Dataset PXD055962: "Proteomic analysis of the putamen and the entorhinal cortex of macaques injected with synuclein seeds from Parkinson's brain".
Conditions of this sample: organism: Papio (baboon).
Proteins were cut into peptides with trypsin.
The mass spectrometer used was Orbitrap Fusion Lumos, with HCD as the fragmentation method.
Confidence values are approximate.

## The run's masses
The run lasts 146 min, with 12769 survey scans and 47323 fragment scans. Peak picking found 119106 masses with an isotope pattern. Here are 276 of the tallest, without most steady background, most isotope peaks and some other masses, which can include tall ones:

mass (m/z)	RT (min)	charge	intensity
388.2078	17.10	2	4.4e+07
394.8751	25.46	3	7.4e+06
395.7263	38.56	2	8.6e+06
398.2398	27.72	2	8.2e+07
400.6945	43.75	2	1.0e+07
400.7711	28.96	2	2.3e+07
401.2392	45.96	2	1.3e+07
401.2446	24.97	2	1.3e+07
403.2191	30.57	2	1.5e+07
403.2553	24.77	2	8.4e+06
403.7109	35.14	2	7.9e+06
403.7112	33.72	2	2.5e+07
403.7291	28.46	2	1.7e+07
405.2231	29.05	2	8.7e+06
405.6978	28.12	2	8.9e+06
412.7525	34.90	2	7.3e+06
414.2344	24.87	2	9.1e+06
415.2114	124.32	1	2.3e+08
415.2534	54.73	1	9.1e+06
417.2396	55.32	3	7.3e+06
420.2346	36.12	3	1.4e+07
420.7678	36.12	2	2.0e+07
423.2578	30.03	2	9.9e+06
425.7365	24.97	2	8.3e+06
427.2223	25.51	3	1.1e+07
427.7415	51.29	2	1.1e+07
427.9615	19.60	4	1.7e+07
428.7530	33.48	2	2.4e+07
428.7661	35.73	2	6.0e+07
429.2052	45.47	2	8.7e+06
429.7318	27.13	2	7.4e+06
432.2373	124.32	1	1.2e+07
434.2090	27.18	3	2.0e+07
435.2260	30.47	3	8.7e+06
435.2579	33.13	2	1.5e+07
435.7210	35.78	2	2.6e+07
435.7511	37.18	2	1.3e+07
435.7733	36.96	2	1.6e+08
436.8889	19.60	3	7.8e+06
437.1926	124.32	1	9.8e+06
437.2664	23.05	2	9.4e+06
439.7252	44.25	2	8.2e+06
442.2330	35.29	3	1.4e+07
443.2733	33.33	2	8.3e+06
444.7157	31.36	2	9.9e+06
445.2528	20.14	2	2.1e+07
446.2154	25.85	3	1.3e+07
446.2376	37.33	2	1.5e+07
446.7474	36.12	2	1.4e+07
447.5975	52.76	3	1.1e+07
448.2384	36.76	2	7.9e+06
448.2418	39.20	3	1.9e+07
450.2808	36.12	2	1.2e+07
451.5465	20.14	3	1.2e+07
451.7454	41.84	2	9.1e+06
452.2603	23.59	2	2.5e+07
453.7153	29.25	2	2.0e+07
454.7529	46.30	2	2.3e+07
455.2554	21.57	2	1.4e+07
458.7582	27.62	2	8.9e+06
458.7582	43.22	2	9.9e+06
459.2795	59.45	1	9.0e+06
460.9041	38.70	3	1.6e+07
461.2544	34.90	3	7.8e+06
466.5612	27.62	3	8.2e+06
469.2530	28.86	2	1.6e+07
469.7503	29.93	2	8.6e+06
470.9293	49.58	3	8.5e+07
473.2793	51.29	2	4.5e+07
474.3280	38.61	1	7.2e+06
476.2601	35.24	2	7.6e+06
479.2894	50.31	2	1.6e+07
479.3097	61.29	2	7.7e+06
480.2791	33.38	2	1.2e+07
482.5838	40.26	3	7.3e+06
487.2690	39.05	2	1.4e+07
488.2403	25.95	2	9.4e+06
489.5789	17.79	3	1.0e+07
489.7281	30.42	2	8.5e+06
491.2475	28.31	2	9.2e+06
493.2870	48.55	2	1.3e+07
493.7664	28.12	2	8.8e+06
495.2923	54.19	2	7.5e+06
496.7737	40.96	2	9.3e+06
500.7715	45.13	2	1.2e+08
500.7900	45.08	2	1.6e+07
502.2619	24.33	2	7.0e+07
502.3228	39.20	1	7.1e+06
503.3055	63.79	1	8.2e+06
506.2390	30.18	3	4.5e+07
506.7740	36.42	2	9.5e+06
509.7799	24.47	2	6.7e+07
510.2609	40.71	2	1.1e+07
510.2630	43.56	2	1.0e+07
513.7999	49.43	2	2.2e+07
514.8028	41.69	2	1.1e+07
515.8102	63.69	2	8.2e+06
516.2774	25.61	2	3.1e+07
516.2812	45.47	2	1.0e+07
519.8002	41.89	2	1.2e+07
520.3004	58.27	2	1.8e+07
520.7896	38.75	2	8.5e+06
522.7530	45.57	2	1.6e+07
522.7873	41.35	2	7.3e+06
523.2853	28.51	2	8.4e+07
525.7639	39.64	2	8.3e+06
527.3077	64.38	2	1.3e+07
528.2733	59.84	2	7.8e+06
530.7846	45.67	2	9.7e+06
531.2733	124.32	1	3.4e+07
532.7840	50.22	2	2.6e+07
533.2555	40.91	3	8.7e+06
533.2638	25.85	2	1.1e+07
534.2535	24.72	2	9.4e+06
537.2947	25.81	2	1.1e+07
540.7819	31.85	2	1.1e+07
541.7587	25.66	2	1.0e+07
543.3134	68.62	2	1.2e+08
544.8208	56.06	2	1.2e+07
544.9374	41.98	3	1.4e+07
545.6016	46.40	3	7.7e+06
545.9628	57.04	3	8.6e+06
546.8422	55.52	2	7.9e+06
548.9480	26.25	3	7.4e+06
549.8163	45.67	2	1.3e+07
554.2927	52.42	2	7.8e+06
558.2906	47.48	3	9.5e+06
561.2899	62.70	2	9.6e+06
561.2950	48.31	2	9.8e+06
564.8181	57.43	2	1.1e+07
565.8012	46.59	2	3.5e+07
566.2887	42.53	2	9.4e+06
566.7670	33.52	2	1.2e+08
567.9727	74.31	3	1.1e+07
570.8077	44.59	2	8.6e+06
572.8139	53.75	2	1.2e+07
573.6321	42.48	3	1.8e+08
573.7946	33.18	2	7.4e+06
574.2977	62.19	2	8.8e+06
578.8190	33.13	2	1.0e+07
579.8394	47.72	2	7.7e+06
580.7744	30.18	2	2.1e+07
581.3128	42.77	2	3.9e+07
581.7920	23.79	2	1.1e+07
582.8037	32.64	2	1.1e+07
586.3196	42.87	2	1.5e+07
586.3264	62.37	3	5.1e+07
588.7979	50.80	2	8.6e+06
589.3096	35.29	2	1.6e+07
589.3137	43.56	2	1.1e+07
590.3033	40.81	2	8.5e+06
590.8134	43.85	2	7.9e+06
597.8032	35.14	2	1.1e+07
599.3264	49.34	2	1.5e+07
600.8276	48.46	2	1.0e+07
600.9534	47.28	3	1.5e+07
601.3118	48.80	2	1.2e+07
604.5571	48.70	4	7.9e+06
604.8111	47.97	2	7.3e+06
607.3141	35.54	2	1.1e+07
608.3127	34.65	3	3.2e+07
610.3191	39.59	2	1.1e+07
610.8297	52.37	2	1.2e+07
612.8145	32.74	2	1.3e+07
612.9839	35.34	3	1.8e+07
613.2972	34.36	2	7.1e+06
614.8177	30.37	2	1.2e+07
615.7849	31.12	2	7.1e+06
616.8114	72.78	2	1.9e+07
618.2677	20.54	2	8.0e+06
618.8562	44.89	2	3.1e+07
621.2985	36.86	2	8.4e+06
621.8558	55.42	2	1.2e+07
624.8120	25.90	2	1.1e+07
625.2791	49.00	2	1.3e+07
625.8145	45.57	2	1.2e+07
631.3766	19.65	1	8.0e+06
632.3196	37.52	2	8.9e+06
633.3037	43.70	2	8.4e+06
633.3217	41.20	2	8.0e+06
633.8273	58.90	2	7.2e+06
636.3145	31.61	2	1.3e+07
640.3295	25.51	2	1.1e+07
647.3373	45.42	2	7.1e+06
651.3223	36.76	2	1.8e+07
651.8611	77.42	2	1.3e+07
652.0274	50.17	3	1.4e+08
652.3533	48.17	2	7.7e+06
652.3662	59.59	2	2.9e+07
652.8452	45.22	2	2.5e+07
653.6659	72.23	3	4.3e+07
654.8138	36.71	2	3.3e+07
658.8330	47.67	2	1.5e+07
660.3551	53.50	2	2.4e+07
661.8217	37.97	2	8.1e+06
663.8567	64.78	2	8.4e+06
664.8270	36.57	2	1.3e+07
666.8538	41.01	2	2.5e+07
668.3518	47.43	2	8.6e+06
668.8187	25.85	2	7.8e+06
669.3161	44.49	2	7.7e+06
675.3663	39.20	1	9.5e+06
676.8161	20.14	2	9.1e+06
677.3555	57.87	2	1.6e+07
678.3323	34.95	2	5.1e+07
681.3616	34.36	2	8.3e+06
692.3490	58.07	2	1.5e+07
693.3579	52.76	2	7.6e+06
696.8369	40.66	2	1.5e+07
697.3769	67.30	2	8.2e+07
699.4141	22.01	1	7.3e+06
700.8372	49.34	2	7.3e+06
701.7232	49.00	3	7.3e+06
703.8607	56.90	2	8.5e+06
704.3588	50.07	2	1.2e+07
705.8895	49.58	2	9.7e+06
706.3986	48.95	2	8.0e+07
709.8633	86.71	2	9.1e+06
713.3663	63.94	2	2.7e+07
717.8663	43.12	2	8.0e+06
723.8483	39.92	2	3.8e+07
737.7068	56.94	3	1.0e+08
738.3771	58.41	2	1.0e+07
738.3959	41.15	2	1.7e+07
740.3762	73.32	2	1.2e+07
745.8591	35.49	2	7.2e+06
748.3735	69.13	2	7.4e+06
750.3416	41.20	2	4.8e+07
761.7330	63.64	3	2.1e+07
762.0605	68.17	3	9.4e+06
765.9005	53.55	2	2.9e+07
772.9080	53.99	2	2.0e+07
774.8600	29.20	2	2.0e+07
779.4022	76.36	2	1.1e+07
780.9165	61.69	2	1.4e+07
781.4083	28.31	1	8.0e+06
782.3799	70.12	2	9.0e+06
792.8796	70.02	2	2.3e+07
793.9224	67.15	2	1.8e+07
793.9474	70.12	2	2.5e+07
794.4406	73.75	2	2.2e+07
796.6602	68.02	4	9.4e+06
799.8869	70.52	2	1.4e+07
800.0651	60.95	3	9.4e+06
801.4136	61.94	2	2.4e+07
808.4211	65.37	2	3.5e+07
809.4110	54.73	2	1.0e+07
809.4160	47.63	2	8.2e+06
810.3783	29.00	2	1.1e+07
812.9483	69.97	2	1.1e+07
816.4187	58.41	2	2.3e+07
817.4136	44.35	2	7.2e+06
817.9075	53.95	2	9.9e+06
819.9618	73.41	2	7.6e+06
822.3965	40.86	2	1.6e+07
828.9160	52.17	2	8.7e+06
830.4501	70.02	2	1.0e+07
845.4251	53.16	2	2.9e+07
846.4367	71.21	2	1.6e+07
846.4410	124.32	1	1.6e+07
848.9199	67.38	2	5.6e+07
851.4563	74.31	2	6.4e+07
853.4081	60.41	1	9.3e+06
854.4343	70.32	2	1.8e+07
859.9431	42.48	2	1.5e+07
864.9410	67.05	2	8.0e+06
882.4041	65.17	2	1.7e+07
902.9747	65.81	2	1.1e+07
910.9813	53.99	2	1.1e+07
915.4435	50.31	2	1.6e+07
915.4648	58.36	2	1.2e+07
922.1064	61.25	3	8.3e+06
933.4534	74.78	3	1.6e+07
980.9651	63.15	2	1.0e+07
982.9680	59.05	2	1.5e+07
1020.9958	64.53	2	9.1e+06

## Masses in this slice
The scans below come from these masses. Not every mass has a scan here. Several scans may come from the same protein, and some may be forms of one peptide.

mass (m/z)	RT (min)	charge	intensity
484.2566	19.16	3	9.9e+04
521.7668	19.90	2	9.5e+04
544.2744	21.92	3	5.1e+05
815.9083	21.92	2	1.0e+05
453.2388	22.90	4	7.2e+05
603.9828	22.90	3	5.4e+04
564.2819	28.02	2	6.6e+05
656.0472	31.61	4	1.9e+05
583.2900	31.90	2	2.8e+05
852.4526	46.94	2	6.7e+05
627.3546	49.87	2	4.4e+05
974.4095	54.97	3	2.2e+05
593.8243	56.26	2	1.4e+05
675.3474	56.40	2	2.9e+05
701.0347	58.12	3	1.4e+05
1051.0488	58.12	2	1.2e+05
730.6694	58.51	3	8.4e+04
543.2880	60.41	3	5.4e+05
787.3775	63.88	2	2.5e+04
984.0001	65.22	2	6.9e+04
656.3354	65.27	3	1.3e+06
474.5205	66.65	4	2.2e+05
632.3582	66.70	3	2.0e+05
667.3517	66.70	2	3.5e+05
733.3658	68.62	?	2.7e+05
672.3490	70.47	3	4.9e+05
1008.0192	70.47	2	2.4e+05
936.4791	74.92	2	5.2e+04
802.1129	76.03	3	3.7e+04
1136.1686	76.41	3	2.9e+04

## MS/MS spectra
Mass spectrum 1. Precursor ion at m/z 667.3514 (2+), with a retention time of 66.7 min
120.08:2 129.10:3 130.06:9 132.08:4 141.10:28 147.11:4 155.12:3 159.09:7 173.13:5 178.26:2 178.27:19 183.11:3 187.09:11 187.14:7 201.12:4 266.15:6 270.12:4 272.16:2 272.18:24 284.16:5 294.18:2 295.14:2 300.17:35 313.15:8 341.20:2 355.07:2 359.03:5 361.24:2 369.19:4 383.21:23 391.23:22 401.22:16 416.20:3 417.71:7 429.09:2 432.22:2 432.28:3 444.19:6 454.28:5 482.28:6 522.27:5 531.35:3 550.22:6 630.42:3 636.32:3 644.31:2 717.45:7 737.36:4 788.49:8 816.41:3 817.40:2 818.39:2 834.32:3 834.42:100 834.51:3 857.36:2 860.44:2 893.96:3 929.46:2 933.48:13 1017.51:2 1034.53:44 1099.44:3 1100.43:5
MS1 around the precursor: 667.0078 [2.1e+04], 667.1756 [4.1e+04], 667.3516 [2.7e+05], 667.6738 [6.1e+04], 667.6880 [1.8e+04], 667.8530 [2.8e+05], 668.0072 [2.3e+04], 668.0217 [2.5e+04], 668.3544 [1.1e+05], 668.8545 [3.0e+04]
Candidates:
#1 LWTVPTNMPFK - firm
Ion assignments:
ion	m/z
F immonium	120.08
y1-H2O	129.10
y1	147.11
W immonium	159.09
int(TV-CO)	173.13
int(TV-H2O)	183.11
int(TV)	201.12
a2	272.18
y2	294.18
int(PTN-H2O)	295.14
b2	300.17
int(PTN)	313.15
b3-H2O	383.21
y3	391.23
b3	401.22
y7++	417.71
int(PTNM)	444.19
b4-H2O	482.28
y4	522.27
y5	636.32
y6	737.36
y7-H2O	816.41
y7-NH3	817.40
y7	834.42
y8	933.48
y9-NH3	1017.51
y9	1034.53

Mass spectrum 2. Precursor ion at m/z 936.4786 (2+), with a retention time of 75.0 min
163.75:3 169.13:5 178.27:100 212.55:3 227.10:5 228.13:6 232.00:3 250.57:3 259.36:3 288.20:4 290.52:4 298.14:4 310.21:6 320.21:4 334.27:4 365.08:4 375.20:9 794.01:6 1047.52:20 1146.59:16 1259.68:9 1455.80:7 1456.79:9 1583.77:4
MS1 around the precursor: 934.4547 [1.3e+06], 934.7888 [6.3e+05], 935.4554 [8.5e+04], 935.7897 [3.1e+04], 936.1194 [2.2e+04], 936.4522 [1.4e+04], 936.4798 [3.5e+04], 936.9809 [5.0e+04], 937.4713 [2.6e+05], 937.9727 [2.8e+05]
Candidates:
#1 GEETPVIVGSALC[+57.0215]ALE[+14.0157]GR - speculative
Ion assignments:
ion	m/z
int(PVI)	310.21
y10	1047.52
y11	1146.59
y12	1259.68
y14	1455.80
y14 isotope	1456.79

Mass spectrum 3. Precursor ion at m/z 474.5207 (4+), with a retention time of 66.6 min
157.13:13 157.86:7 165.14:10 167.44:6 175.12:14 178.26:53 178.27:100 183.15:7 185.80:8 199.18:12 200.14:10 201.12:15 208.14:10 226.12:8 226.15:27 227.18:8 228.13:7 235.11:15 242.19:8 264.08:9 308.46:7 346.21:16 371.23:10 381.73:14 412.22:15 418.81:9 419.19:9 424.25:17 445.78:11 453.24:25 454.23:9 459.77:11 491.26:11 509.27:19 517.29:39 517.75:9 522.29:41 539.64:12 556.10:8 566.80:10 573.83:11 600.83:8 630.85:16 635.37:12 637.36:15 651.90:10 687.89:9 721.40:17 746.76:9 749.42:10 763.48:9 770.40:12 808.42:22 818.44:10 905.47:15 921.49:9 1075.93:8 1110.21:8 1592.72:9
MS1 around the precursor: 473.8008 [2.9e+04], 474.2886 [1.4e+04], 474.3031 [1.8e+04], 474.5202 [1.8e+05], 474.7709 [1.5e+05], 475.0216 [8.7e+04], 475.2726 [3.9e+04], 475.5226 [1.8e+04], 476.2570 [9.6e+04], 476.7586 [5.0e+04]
Candidates:
#1 KPPAKDPLADLNIKDFL - firm
Ion assignments:
ion	m/z
b2-H2O	208.14
b2	226.15
int(PAKD)	412.22
b8++	424.25
b9++	459.77
int(PPAKD)	509.27
b10++	517.29
y4	522.29
b15+++	539.64
b11++	573.83
b12++	630.85
y5	635.37
b6	637.36
y6	749.42

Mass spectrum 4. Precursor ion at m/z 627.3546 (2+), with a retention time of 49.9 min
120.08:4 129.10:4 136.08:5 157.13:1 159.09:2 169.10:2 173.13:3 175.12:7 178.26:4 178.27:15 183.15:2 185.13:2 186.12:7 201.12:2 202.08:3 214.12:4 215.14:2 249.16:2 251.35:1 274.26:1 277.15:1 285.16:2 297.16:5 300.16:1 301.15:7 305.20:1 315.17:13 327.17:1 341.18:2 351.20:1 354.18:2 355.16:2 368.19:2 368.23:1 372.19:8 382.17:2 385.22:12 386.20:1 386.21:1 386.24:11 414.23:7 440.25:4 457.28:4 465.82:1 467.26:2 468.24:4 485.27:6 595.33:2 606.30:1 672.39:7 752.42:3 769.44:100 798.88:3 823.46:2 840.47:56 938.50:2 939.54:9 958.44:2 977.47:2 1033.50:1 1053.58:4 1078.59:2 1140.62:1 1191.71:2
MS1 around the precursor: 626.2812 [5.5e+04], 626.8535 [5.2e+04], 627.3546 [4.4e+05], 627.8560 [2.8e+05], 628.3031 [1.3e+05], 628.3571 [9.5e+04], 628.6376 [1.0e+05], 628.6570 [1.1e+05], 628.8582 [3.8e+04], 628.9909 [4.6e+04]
Candidates:
#1 LSNVAPPC[+71.0371]ILR - fair
Ion assignments:
ion	m/z
int(AP)	169.10
a2	173.13
y1	175.12
int(NV-CO)	186.12
b2	201.12
int(SN)	202.08
int(NV)	214.12
int(NVA)	285.16
b3-H2O	297.16
int(SNV)	301.15
b3	315.17
int(SNVA)	372.19
y6++	385.22
a4	386.24
b4	414.23
a5	457.28
b5-H2O	467.26
b5-NH3	468.24
b5	485.27
int(PPC[+71.0371]IL)	595.33
y5	672.39
y6-NH3	752.42
y6	769.44
y7	840.47
y8	939.54
y9	1053.58
y10	1140.62

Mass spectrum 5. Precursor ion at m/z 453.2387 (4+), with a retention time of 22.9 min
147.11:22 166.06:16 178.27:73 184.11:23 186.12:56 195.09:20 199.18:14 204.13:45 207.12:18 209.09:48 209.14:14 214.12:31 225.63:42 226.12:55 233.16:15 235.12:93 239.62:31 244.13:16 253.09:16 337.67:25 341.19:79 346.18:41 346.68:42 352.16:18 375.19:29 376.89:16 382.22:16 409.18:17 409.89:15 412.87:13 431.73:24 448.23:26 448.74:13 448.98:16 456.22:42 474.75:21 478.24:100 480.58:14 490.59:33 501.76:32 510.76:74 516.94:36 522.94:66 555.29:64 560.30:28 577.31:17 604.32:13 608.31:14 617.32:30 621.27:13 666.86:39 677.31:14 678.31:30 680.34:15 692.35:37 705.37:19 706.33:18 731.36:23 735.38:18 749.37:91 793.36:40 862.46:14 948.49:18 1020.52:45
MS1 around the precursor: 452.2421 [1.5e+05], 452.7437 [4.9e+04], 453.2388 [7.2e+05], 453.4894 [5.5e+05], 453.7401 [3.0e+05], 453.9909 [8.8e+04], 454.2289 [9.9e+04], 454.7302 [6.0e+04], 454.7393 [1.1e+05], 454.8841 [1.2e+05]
Candidates:
#1 DKPHVNVGTIGHVDHGK - firm
Ion assignments:
ion	m/z
y1	147.11
y2-H2O	186.12
int(GH)	195.09
y2	204.13
int(PH-CO)	207.12
int(VN)	214.12
b2-H2O	226.12
int(PH)	235.12
b4++	239.62
b2	244.13
int(DH)	253.09
y3	341.19
b6++	346.18
y6++	346.68
int(HVD)	352.16
y7++	375.19
int(GHVD)	409.18
y8++	431.73
int(PHVN)	448.23
parent-H2O++++	448.74
parent-NH3++++	448.98
y4	456.22
b9++	474.75
b4	478.24
b14+++	490.59
y10-H2O++	501.76
y10++	510.76
y15+++	522.94
y5	555.29
y11++	560.30
b5	577.31
int(PHVNVG)	604.32
y12-H2O++	608.31
y12++	617.32
y13++	666.86
y6	692.35
y7-H2O	731.36
b14++	735.38
y7	749.37
y8	862.46
b9	948.49
y10	1020.52

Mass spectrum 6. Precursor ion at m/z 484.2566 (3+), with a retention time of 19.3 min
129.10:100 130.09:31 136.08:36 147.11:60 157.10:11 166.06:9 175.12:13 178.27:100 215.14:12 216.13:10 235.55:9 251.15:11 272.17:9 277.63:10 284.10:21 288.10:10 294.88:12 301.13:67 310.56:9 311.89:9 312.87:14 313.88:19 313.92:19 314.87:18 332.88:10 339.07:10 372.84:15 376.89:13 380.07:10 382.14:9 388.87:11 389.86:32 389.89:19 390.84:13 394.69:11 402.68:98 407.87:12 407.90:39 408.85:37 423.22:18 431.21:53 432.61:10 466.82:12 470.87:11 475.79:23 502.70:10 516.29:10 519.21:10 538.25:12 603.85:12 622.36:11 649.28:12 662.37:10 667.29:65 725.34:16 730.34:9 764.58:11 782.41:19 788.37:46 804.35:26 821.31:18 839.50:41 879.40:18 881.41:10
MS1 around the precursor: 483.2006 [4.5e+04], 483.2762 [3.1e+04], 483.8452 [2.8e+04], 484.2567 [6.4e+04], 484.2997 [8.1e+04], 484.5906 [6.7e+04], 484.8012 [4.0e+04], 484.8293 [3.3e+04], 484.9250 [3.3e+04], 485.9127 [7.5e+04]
Candidates: none found
Seems to contain ions of: YHEDFEK (2+), giving y1 147.11, b2 301.13, y3 423.22, y4 538.25, y5 667.29, y6 804.35, b6 821.31

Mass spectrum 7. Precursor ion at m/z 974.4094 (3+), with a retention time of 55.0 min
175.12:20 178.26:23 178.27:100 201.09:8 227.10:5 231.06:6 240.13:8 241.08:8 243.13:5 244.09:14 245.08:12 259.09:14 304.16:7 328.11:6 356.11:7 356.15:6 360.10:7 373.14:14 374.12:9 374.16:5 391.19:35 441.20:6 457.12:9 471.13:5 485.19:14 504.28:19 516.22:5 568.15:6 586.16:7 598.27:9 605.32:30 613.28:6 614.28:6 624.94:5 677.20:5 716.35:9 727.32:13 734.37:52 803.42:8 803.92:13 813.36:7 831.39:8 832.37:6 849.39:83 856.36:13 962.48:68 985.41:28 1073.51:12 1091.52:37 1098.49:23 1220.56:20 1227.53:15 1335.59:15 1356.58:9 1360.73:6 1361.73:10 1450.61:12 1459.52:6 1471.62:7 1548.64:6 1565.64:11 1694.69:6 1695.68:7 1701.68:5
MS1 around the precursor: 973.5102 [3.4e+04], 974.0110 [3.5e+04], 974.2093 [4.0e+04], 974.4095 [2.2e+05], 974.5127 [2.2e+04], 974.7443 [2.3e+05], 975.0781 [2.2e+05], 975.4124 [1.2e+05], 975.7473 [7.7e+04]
Candidates:
#1 GDAEKPEEELEEDDDEELDETLSER - firm
Ion assignments:
ion	m/z
y1	175.12
int(AE)	201.09
int(PE)	227.10
int(DD)	231.06
int(EE-H2O)	241.08
int(EL)	243.13
b3	244.09
int(ED)	245.08
int(EE)	259.09
y2	304.16
int(EED-H2O)	356.11
int(PEE)	356.15
int(EDD)	360.10
b4	373.14
int(EED)	374.12
y3-NH3	374.16
y3	391.19
int(PEEE)	485.19
y4	504.28
int(PEEEL)	598.27
y5	605.32
y6-H2O	716.35
int(PEEELE)	727.32
y6	734.37
y7-H2O	831.39
y7-NH3	832.37
y7	849.39
b8	856.36
y8	962.48
b9	985.41
y9-H2O	1073.51
y9	1091.52
b10	1098.49
y10	1220.56
b11	1227.53
y11	1335.59
b12	1356.58
y12	1450.61
y13	1565.64
y14	1694.69

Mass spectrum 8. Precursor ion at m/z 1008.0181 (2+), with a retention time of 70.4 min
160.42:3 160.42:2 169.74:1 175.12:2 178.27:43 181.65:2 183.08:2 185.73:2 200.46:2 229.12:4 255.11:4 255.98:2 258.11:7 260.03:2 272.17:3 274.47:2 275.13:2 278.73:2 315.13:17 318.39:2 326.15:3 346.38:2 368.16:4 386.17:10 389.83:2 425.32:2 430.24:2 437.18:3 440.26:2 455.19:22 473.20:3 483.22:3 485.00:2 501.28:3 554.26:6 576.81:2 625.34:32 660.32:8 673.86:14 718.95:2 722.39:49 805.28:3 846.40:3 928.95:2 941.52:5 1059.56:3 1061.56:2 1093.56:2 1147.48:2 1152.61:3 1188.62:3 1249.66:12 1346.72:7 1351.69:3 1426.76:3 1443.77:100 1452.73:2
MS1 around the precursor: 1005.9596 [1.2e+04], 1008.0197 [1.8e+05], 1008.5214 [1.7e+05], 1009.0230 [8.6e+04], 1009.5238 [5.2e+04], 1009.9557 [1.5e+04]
Candidates:
#1 [+42.0106]-SAGGASVPPPPNPAVSFPAPR - firm
Ion assignments:
ion	m/z
y1	175.12
b2-H2O	183.08
b3	258.11
y2	272.17
b4	315.13
b5-H2O	368.16
b5	386.17
y4	440.26
b6-H2O	455.19
b6	473.20
b7-H2O	554.26
y11++	576.81
y12++	625.34
y13++	673.86
y14++	722.39
y9	941.52
y11	1152.61
y12	1249.66
y13	1346.72
y14	1443.77

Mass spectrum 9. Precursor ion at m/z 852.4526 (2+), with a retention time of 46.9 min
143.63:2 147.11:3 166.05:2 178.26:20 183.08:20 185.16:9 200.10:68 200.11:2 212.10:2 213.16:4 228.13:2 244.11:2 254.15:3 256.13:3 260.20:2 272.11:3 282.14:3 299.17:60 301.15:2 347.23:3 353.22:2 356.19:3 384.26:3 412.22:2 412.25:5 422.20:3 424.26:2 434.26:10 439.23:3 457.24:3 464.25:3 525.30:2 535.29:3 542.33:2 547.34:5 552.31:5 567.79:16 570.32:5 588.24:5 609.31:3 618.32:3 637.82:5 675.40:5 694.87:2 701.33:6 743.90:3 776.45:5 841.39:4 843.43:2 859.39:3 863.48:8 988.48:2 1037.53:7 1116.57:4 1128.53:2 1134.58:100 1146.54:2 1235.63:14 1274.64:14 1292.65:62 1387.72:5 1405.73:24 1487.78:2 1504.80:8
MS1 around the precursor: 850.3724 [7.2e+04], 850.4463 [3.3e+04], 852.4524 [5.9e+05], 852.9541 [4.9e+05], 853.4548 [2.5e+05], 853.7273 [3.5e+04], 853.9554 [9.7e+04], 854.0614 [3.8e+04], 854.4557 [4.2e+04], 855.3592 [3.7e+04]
Candidates:
#1 AQVIGTPC[+71.0371]STQISSLK - good
Ion assignments:
ion	m/z
y1	147.11
b2-NH3	183.08
int(VI-CO)	185.16
b2	200.10
int(VI)	213.16
int(QV)	228.13
int(PC[+71.0371]-CO)	244.11
int(GTP)	256.13
y2	260.20
int(PC[+71.0371])	272.11
b3-NH3	282.14
b3	299.17
y3	347.23
a4	384.26
b4	412.25
y4	434.26
a6	542.33
y5	547.34
b6-H2O	552.31
y10++	567.79
b6	570.32
int(PC[+71.0371]STQ)	588.24
y11-H2O++	609.31
y11++	618.32
y12-H2O++	637.82
y6	675.40
int(PC[+71.0371]STQI)	701.33
y14-H2O++	743.90
y7	776.45
y8	863.48
y9	1037.53
y10-H2O	1116.57
y10	1134.58
y11	1235.63
y12-H2O	1274.64
y12	1292.65
y13-H2O	1387.72
y13	1405.73
y14-NH3	1487.78
y14	1504.80

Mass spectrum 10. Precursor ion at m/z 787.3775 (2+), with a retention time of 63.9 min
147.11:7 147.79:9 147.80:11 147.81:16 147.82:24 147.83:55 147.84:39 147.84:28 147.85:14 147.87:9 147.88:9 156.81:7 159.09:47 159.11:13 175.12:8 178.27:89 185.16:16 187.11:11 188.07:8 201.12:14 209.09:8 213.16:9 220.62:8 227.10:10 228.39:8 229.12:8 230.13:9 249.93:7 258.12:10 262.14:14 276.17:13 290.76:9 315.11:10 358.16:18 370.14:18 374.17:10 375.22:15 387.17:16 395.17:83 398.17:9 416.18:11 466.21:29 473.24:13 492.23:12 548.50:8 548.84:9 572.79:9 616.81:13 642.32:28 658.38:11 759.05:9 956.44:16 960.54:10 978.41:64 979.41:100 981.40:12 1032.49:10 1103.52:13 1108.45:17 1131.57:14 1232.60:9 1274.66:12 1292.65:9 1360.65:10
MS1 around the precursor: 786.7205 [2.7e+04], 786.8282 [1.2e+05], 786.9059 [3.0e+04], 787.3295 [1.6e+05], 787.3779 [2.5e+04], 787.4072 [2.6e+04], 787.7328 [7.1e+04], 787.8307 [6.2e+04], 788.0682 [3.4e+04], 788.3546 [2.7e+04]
Candidates:
#1 DLELFGEQPPGDTR - good
Ion assignments:
ion	m/z
y1	175.12
a2	201.12
b2	229.12
y2	276.17
b3	358.16
y6	642.32
y9	956.44
y10	1103.52

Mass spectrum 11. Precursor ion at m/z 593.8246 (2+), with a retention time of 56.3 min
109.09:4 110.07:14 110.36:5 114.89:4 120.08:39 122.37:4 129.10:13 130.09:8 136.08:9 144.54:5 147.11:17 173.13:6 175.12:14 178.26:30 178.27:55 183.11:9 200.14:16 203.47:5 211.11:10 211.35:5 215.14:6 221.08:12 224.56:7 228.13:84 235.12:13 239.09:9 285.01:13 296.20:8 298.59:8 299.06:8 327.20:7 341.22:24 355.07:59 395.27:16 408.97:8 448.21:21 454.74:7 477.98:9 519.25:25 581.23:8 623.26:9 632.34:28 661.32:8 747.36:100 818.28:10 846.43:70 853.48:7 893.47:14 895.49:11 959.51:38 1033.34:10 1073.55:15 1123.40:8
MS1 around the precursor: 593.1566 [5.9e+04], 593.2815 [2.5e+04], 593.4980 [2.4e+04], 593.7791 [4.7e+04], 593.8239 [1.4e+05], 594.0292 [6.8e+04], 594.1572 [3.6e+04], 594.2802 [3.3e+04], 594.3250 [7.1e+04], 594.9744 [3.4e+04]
Candidates:
#1 LNLVDLAGSER - good
Ion assignments:
ion	m/z
y1	175.12
a2	200.14
b2-NH3	211.11
b2	228.13
int(NLV)	327.20
b3	341.22
y4	448.21
y5	519.25
y6	632.34
y7	747.36
y8	846.43
y9	959.51
y10	1073.55

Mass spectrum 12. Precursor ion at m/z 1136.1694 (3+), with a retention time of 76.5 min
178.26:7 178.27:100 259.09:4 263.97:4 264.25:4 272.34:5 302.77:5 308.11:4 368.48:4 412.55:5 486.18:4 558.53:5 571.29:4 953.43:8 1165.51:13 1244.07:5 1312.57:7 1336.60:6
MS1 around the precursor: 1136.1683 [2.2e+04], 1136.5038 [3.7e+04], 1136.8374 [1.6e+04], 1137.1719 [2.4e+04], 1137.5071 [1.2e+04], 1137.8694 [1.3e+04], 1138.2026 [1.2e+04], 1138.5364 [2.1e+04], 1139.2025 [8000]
Candidates:
#1 EAEEEFWYFQHPQPYIFPDSPGGTSYER - tentative
Ion assignments:
ion	m/z
y9	953.43
y11	1165.51
y12	1312.57
y22++	1336.60

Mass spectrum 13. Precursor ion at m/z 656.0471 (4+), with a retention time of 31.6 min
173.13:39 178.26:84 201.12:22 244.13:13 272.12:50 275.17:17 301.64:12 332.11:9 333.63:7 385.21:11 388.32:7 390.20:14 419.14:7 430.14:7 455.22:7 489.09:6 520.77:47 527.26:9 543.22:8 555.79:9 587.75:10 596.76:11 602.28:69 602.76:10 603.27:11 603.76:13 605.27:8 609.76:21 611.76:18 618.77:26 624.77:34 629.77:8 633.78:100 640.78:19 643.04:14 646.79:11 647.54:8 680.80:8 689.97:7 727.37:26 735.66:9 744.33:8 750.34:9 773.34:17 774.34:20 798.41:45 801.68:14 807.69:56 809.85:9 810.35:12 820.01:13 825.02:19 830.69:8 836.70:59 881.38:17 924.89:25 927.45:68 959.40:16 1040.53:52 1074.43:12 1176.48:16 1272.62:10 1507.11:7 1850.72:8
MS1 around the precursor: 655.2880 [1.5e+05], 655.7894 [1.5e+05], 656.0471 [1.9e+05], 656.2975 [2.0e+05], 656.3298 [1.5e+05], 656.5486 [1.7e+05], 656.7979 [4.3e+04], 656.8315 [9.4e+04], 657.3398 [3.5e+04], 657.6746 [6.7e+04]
Candidates:
#1 LSTDDLKTEEEGKTDGEGNPDDGAK - firm
Ion assignments:
ion	m/z
a2	173.13
b2	201.12
y3	275.17
y6++	301.64
int(TDD)	332.11
y4	390.20
int(STDD)	419.14
y6	602.28
y14++	680.80
y21+++	735.66
y8	773.34
y23+++	807.69
y16++	809.85
y16++ isotope	810.35
y24+++	836.70
y18++	924.89
y10	959.40
y11	1074.43

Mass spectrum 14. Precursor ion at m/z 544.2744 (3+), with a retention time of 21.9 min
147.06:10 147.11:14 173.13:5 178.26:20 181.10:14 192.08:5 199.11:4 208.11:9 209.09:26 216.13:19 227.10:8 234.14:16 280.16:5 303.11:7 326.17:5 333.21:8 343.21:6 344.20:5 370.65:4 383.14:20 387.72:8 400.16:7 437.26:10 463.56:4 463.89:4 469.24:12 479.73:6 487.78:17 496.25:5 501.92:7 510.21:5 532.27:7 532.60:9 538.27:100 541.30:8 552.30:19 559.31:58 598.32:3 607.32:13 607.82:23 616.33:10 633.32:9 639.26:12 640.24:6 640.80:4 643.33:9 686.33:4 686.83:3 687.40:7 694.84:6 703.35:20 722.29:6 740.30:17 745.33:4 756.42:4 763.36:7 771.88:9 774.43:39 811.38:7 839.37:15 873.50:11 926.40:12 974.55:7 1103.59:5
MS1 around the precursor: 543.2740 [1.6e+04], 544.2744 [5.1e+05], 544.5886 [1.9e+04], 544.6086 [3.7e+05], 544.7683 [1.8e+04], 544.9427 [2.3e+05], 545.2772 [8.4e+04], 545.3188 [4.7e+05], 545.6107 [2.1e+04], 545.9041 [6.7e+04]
Candidates:
#1 QPC[+71.0371]QETVSKPEVSK - good
Ion assignments:
ion	m/z
y1	147.11
int(PE-CO)	199.11
b2-H2O	208.11
b2-NH3	209.09
y2-H2O	216.13
int(PE)	227.10
y2	234.14
y5++	280.16
int(C[+71.0371]Q)	303.11
int(PEV)	326.17
y3	333.21
y6++	344.20
b3-NH3	383.14
y7++	387.72
b3	400.16
y8++	437.26
y12+++	469.24
y9++	487.78
b4-H2O	510.21
parent-H2O+++	538.27
y5-H2O	541.30
y10++	552.30
y5	559.31
y11-H2O++	607.32
y11-NH3++	607.82
y11++	616.33
b5-H2O	639.26
b5-NH3	640.24
b11-H2O++	640.80
y6	687.40
y12-NH3++	694.84
y12++	703.35
b6-H2O	740.30
y7-H2O	756.42
y7	774.43
b7-H2O	839.37
y8	873.50
b8-H2O	926.40
y9	974.55
y10	1103.59

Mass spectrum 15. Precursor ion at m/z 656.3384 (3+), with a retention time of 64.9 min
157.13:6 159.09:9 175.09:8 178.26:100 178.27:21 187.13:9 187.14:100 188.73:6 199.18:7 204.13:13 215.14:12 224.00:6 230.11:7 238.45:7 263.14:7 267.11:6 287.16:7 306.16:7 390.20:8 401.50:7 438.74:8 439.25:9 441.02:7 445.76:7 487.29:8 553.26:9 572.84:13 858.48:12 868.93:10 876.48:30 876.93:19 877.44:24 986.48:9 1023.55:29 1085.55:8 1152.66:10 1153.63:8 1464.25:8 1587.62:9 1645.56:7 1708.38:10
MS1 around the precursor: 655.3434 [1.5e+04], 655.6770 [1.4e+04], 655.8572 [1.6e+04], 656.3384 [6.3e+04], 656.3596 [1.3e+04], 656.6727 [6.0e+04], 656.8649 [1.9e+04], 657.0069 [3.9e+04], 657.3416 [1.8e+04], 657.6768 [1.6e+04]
Candidates:
#1 TIEDEDLKFPLIYGEGK - good
Ion assignments:
ion	m/z
a2	187.14
y2	204.13
b2	215.14
y4	390.20
y8++	438.74
y8++ isotope	439.25
y5	553.26
y8-H2O	858.48
y8	876.48
y15++	876.93
y15++ isotope	877.44
y9	1023.55

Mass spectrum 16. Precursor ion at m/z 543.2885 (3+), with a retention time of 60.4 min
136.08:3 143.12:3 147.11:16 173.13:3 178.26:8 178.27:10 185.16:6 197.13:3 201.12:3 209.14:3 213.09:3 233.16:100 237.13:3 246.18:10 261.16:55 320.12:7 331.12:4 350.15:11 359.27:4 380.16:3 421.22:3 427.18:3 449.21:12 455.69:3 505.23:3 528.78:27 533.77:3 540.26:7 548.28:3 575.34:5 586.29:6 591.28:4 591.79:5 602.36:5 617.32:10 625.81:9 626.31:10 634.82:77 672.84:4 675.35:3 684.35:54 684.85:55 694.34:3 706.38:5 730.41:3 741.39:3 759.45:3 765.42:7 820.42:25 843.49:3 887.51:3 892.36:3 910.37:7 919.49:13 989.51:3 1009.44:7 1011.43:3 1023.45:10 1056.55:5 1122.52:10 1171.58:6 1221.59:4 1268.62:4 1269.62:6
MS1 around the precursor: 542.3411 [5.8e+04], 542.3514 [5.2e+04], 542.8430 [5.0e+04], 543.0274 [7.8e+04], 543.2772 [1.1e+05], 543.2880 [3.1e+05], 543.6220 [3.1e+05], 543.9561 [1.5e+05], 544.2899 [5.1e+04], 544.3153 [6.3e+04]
Candidates:
#1 FLVPDHVNMSELVK - firm
Ion assignments:
ion	m/z
y1	147.11
int(VP)	197.13
int(HV-CO)	209.14
int(PD)	213.09
a2	233.16
int(HV)	237.13
y2	246.18
b2	261.16
int(PDH)	350.15
y3	359.27
int(VPDH)	449.21
y9++	528.78
y5	575.34
y10++	586.29
y11-H2O++	625.81
y11-H2O++ isotope	626.31
y11++	634.82
y12-H2O++	675.35
y12++	684.35
y12++ isotope	684.85
y6	706.38
y7	820.42
y8	919.49
y9	1056.55
y10	1171.58
y11	1268.62
y11 isotope	1269.62

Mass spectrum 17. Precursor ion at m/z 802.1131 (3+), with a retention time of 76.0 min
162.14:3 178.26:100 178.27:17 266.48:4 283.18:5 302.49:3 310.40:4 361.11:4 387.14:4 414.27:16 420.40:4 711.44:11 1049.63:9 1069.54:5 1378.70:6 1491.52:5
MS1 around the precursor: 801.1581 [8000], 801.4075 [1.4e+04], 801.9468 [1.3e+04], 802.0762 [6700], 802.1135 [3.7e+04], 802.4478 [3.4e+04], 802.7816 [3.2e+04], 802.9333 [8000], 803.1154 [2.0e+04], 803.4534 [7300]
Candidates:
#1 QILLGPNTGLSGGM[+15.9949]PGALPSLPGKI - tentative
Ion assignments:
ion	m/z
y4	414.27
y7	711.44
y11	1049.63

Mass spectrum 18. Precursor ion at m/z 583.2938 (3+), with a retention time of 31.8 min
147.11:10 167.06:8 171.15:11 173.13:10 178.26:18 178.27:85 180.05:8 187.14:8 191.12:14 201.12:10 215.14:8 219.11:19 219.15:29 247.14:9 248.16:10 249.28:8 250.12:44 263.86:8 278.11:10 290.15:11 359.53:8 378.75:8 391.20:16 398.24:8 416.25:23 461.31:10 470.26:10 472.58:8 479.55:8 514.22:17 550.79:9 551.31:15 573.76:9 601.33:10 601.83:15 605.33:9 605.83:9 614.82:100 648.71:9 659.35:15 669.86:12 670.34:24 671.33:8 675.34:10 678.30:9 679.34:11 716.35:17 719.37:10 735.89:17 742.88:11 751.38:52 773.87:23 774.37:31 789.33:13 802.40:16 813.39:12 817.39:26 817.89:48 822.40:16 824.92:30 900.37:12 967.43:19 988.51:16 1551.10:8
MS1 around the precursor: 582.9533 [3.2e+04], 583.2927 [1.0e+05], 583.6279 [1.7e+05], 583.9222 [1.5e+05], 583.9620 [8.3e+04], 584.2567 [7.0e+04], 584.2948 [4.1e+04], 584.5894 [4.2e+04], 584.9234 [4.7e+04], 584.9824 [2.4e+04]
Candidates:
#1 NYLEPGKE[+14.0157]C[+57.0215]VQPATK - fair
#2 NYLEPGK[+14.0157]EC[+57.0215]VQPATK - speculative
Ion assignments for the leading candidate:
ion	m/z
y1	147.11
y2	248.16
a2	250.12
b2	278.11
b3	391.20
y4-H2O	398.24
y4	416.25
y11++	614.82
y12-H2O++	670.34
y12++	679.34
y13++	735.89
b7	802.40

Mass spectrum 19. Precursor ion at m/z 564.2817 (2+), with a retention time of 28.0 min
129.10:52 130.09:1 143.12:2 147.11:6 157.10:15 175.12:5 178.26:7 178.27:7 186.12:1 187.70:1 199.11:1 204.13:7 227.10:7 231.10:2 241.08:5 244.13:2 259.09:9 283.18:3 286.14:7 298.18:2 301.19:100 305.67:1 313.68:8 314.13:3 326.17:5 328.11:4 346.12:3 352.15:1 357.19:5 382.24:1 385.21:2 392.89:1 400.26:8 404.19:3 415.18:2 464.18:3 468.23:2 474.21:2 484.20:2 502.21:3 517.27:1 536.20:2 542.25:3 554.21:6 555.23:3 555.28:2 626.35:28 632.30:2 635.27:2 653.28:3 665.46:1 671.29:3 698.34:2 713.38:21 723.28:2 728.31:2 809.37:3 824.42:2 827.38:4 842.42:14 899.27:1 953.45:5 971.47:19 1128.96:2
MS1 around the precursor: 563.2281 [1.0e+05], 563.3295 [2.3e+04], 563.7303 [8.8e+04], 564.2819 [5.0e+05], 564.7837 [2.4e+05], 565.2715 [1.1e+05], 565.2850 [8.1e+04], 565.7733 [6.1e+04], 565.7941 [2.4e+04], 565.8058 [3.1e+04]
Candidates:
#1 GVEESPEVPGK - firm
Ion assignments:
ion	m/z
a2	129.10
y1-NH3	130.09
y1	147.11
b2	157.10
y2-H2O	186.12
int(PE-CO)	199.11
y2	204.13
int(PE)	227.10
int(EE-CO)	231.10
int(EE-H2O)	241.08
int(EE)	259.09
y3-H2O	283.18
b3	286.14
y3	301.19
y6++	313.68
int(ESP)	314.13
int(PEV)	326.17
int(EES-H2O)	328.11
int(EES)	346.12
y7++	357.19
y4-H2O	382.24
y4	400.26
b4	415.18
b5-H2O	484.20
b5	502.21
parent-H2O++	555.28
y6	626.35
y7	713.38
b7	728.31
b8-H2O	809.37
y8-H2O	824.42
b8	827.38
y8	842.42
y9-H2O	953.45
y9	971.47

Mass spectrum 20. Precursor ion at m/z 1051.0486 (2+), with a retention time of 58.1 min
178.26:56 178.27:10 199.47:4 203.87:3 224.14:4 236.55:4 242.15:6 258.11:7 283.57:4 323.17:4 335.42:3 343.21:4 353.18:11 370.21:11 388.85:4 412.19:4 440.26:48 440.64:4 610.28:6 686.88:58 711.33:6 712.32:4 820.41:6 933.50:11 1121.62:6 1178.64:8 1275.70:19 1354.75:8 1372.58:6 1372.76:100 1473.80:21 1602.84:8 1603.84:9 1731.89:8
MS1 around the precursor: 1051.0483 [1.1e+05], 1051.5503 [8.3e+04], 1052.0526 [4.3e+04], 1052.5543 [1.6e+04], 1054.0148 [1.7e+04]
Candidates:
#1 QLQEETPPGGPLTEALPPAR - firm
Ion assignments:
ion	m/z
b2-H2O	224.14
b2	242.15
int(QE)	258.11
y3	343.21
b3-NH3	353.18
b3	370.21
y4	440.26
b5-H2O	610.28
y14++	686.88
b6-H2O	711.33
b6-NH3	712.32
y11	1121.62
y12	1178.64
y13	1275.70
y14-H2O	1354.75
y14	1372.76
y15	1473.80
y16	1602.84
y16 isotope	1603.84
y17	1731.89

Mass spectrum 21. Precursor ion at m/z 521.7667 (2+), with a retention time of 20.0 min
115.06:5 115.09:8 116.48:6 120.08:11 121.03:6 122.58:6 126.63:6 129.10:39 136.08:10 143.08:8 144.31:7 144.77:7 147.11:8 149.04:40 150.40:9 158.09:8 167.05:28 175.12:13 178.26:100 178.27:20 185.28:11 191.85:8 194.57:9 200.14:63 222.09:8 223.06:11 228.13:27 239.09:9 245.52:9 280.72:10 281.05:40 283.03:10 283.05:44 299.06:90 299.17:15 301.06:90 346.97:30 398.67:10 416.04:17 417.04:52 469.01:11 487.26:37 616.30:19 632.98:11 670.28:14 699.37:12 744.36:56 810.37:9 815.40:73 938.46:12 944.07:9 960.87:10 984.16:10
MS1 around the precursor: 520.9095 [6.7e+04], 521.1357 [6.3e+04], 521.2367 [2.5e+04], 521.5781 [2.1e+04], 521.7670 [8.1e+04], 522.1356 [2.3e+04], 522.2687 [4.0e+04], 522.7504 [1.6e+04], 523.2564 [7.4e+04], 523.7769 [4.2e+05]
Candidates:
#1 NLAQEPSQR - firm
Ion assignments:
ion	m/z
y1-NH3	158.09
y1	175.12
a2	200.14
b2	228.13
b3	299.17
y4	487.26
y5	616.30
y6	744.36
y7	815.40

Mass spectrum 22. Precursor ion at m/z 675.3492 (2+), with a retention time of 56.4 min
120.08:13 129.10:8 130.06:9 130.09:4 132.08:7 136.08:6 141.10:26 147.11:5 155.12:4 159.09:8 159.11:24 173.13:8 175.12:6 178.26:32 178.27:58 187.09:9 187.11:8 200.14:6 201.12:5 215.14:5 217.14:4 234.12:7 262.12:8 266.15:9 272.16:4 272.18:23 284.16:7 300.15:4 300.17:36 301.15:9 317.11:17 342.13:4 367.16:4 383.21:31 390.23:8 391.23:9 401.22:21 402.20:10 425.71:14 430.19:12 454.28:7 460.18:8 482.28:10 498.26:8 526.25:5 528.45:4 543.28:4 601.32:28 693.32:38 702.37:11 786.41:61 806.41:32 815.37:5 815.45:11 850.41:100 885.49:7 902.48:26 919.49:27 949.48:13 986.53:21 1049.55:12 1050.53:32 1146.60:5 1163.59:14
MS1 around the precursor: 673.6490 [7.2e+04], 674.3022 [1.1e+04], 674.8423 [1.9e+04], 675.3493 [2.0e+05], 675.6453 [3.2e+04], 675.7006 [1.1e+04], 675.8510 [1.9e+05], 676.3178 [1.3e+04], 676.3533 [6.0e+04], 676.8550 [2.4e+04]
Compared with scan 1, the neutral mass is about 16.00 Da heavier. Shared peaks include that scan's b2, b3, y1 and y3. Shifted by that mass, divided by the ion's charge: scan 1's y7 to 850.41, y7++ to 425.71, y8 to 949.48, y9 to 1050.53.
Candidates:
#1 LWTVPTNM[+15.9949]PFK - firm
Ion assignments:
ion	m/z
F immonium	120.08
y1-H2O	129.10
y1-NH3	130.09
y1	147.11
W immonium	159.09
a2	272.18
b2	300.17
b3-H2O	383.21
y3	391.23
b3	401.22
y7++	425.71
int(PTNM[+15.9949])	460.18
b4-H2O	482.28
y7-CH4SO	786.41
y7	850.41
y8	949.48
y9-CH4SO	986.53
y9	1050.53

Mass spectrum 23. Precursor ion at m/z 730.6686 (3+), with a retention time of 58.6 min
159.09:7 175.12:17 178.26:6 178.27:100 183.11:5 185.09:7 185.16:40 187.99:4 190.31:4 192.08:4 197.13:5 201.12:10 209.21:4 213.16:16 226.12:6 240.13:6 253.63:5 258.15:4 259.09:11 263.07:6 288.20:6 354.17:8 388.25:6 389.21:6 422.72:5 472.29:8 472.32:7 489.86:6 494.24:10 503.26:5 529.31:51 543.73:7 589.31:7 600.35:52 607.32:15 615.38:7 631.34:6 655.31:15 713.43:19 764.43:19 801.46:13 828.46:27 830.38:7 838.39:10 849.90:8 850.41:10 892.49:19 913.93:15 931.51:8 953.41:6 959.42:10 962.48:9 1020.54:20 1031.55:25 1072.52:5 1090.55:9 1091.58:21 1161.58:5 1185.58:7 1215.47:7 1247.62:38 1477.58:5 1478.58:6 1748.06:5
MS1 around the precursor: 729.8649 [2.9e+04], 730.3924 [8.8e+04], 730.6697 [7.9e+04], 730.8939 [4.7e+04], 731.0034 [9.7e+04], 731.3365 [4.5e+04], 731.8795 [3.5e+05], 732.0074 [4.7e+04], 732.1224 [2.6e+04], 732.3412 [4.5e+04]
Candidates:
#1 EHINLGC[+71.0371]DM[+15.9949]DFDIAGPSIR - fair
Ion assignments:
ion	m/z
y1	175.12
int(AGP)	226.12
y2	288.20
y4	472.29
b4	494.24
y5	529.31
b5-H2O	589.31
y6	600.35
b5	607.32
y7	713.43
y8	828.46
b7	838.39
b8	953.41
y10	1090.55
b10	1215.47
b12	1477.58
b12 isotope	1478.58

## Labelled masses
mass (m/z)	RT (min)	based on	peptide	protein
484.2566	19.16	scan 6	unknown	-
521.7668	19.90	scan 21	NLAQEPSQR	LLGL1
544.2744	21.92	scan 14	QPC[+71.0371]QETVSKPEVSK	PRRT2
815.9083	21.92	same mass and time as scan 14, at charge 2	QPC[+71.0371]QETVSKPEVSK	PRRT2
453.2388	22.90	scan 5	DKPHVNVGTIGHVDHGK	TUFM
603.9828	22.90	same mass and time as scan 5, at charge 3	DKPHVNVGTIGHVDHGK	TUFM
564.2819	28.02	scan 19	GVEESPEVPGK	PRRT2
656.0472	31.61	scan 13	LSTDDLKTEEEGKTDGEGNPDDGAK	SCN2B
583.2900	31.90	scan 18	NYLEPGKE[+14.0157]C[+57.0215]VQPATK (site uncertain)	ATP2A2
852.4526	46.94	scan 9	AQVIGTPC[+71.0371]STQISSLK	OMG
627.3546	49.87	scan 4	LSNVAPPC[+71.0371]ILR (uncertain)	MAPRE3, if the peptide is right
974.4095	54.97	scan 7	GDAEKPEEELEEDDDEELDETLSER	TOMM22
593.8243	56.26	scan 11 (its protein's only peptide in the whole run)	LNLVDLAGSER	KIF3B (rests on one peptide)
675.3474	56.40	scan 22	LWTVPTNM[+15.9949]PFK	OMG
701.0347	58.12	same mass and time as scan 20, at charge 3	QLQEETPPGGPLTEALPPAR	NDUFB9
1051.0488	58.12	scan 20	QLQEETPPGGPLTEALPPAR	NDUFB9
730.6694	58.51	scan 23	EHINLGC[+71.0371]DM[+15.9949]DFDIAGPSIR (uncertain)	VDAC1, if the peptide is right
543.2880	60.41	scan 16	FLVPDHVNMSELVK	a variant or close relative of Microtubule associated protein 1 light chain 3 beta (A0A096NS02)
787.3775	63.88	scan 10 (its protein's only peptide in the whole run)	DLELFGEQPPGDTR	STRADA (rests on one peptide)
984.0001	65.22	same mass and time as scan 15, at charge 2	TIEDEDLKFPLIYGEGK	PPM1H
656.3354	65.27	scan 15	TIEDEDLKFPLIYGEGK	PPM1H
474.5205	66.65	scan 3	KPPAKDPLADLNIKDFL	SNAP91
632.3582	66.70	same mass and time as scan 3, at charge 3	KPPAKDPLADLNIKDFL	SNAP91
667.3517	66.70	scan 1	LWTVPTNMPFK	OMG
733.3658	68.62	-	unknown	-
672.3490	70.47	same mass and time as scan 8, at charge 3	[+42.0106]-SAGGASVPPPPNPAVSFPAPR	MAL2
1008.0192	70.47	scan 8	[+42.0106]-SAGGASVPPPPNPAVSFPAPR	MAL2
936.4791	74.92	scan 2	GEETPVIVGSALC[+57.0215]ALE[+14.0157]GR (only a guess)	TUFM, if the peptide is right
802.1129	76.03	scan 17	QILLGPNTGLSGGM[+15.9949]PGALPSLPGKI (uncertain)	TOMM22, if the peptide is right
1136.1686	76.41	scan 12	EAEEEFWYFQHPQPYIFPDSPGGTSYER (uncertain)	NDUFB9, if the peptide is right

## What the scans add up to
- Scans 1, 9 and 22: 2 peptides of Oligodendrocyte-myelin glycoprotein (OMG, A0A096N4E2, Papio anubis). These scans cover residues 158-168 and 247-262 of its 440 residues.
- Scans 14 and 19: 2 peptides of Proline rich transmembrane protein 2 (PRRT2, A0A096NMJ3, Papio anubis). These scans cover residues 13-23 and 103-116 of its 394 residues.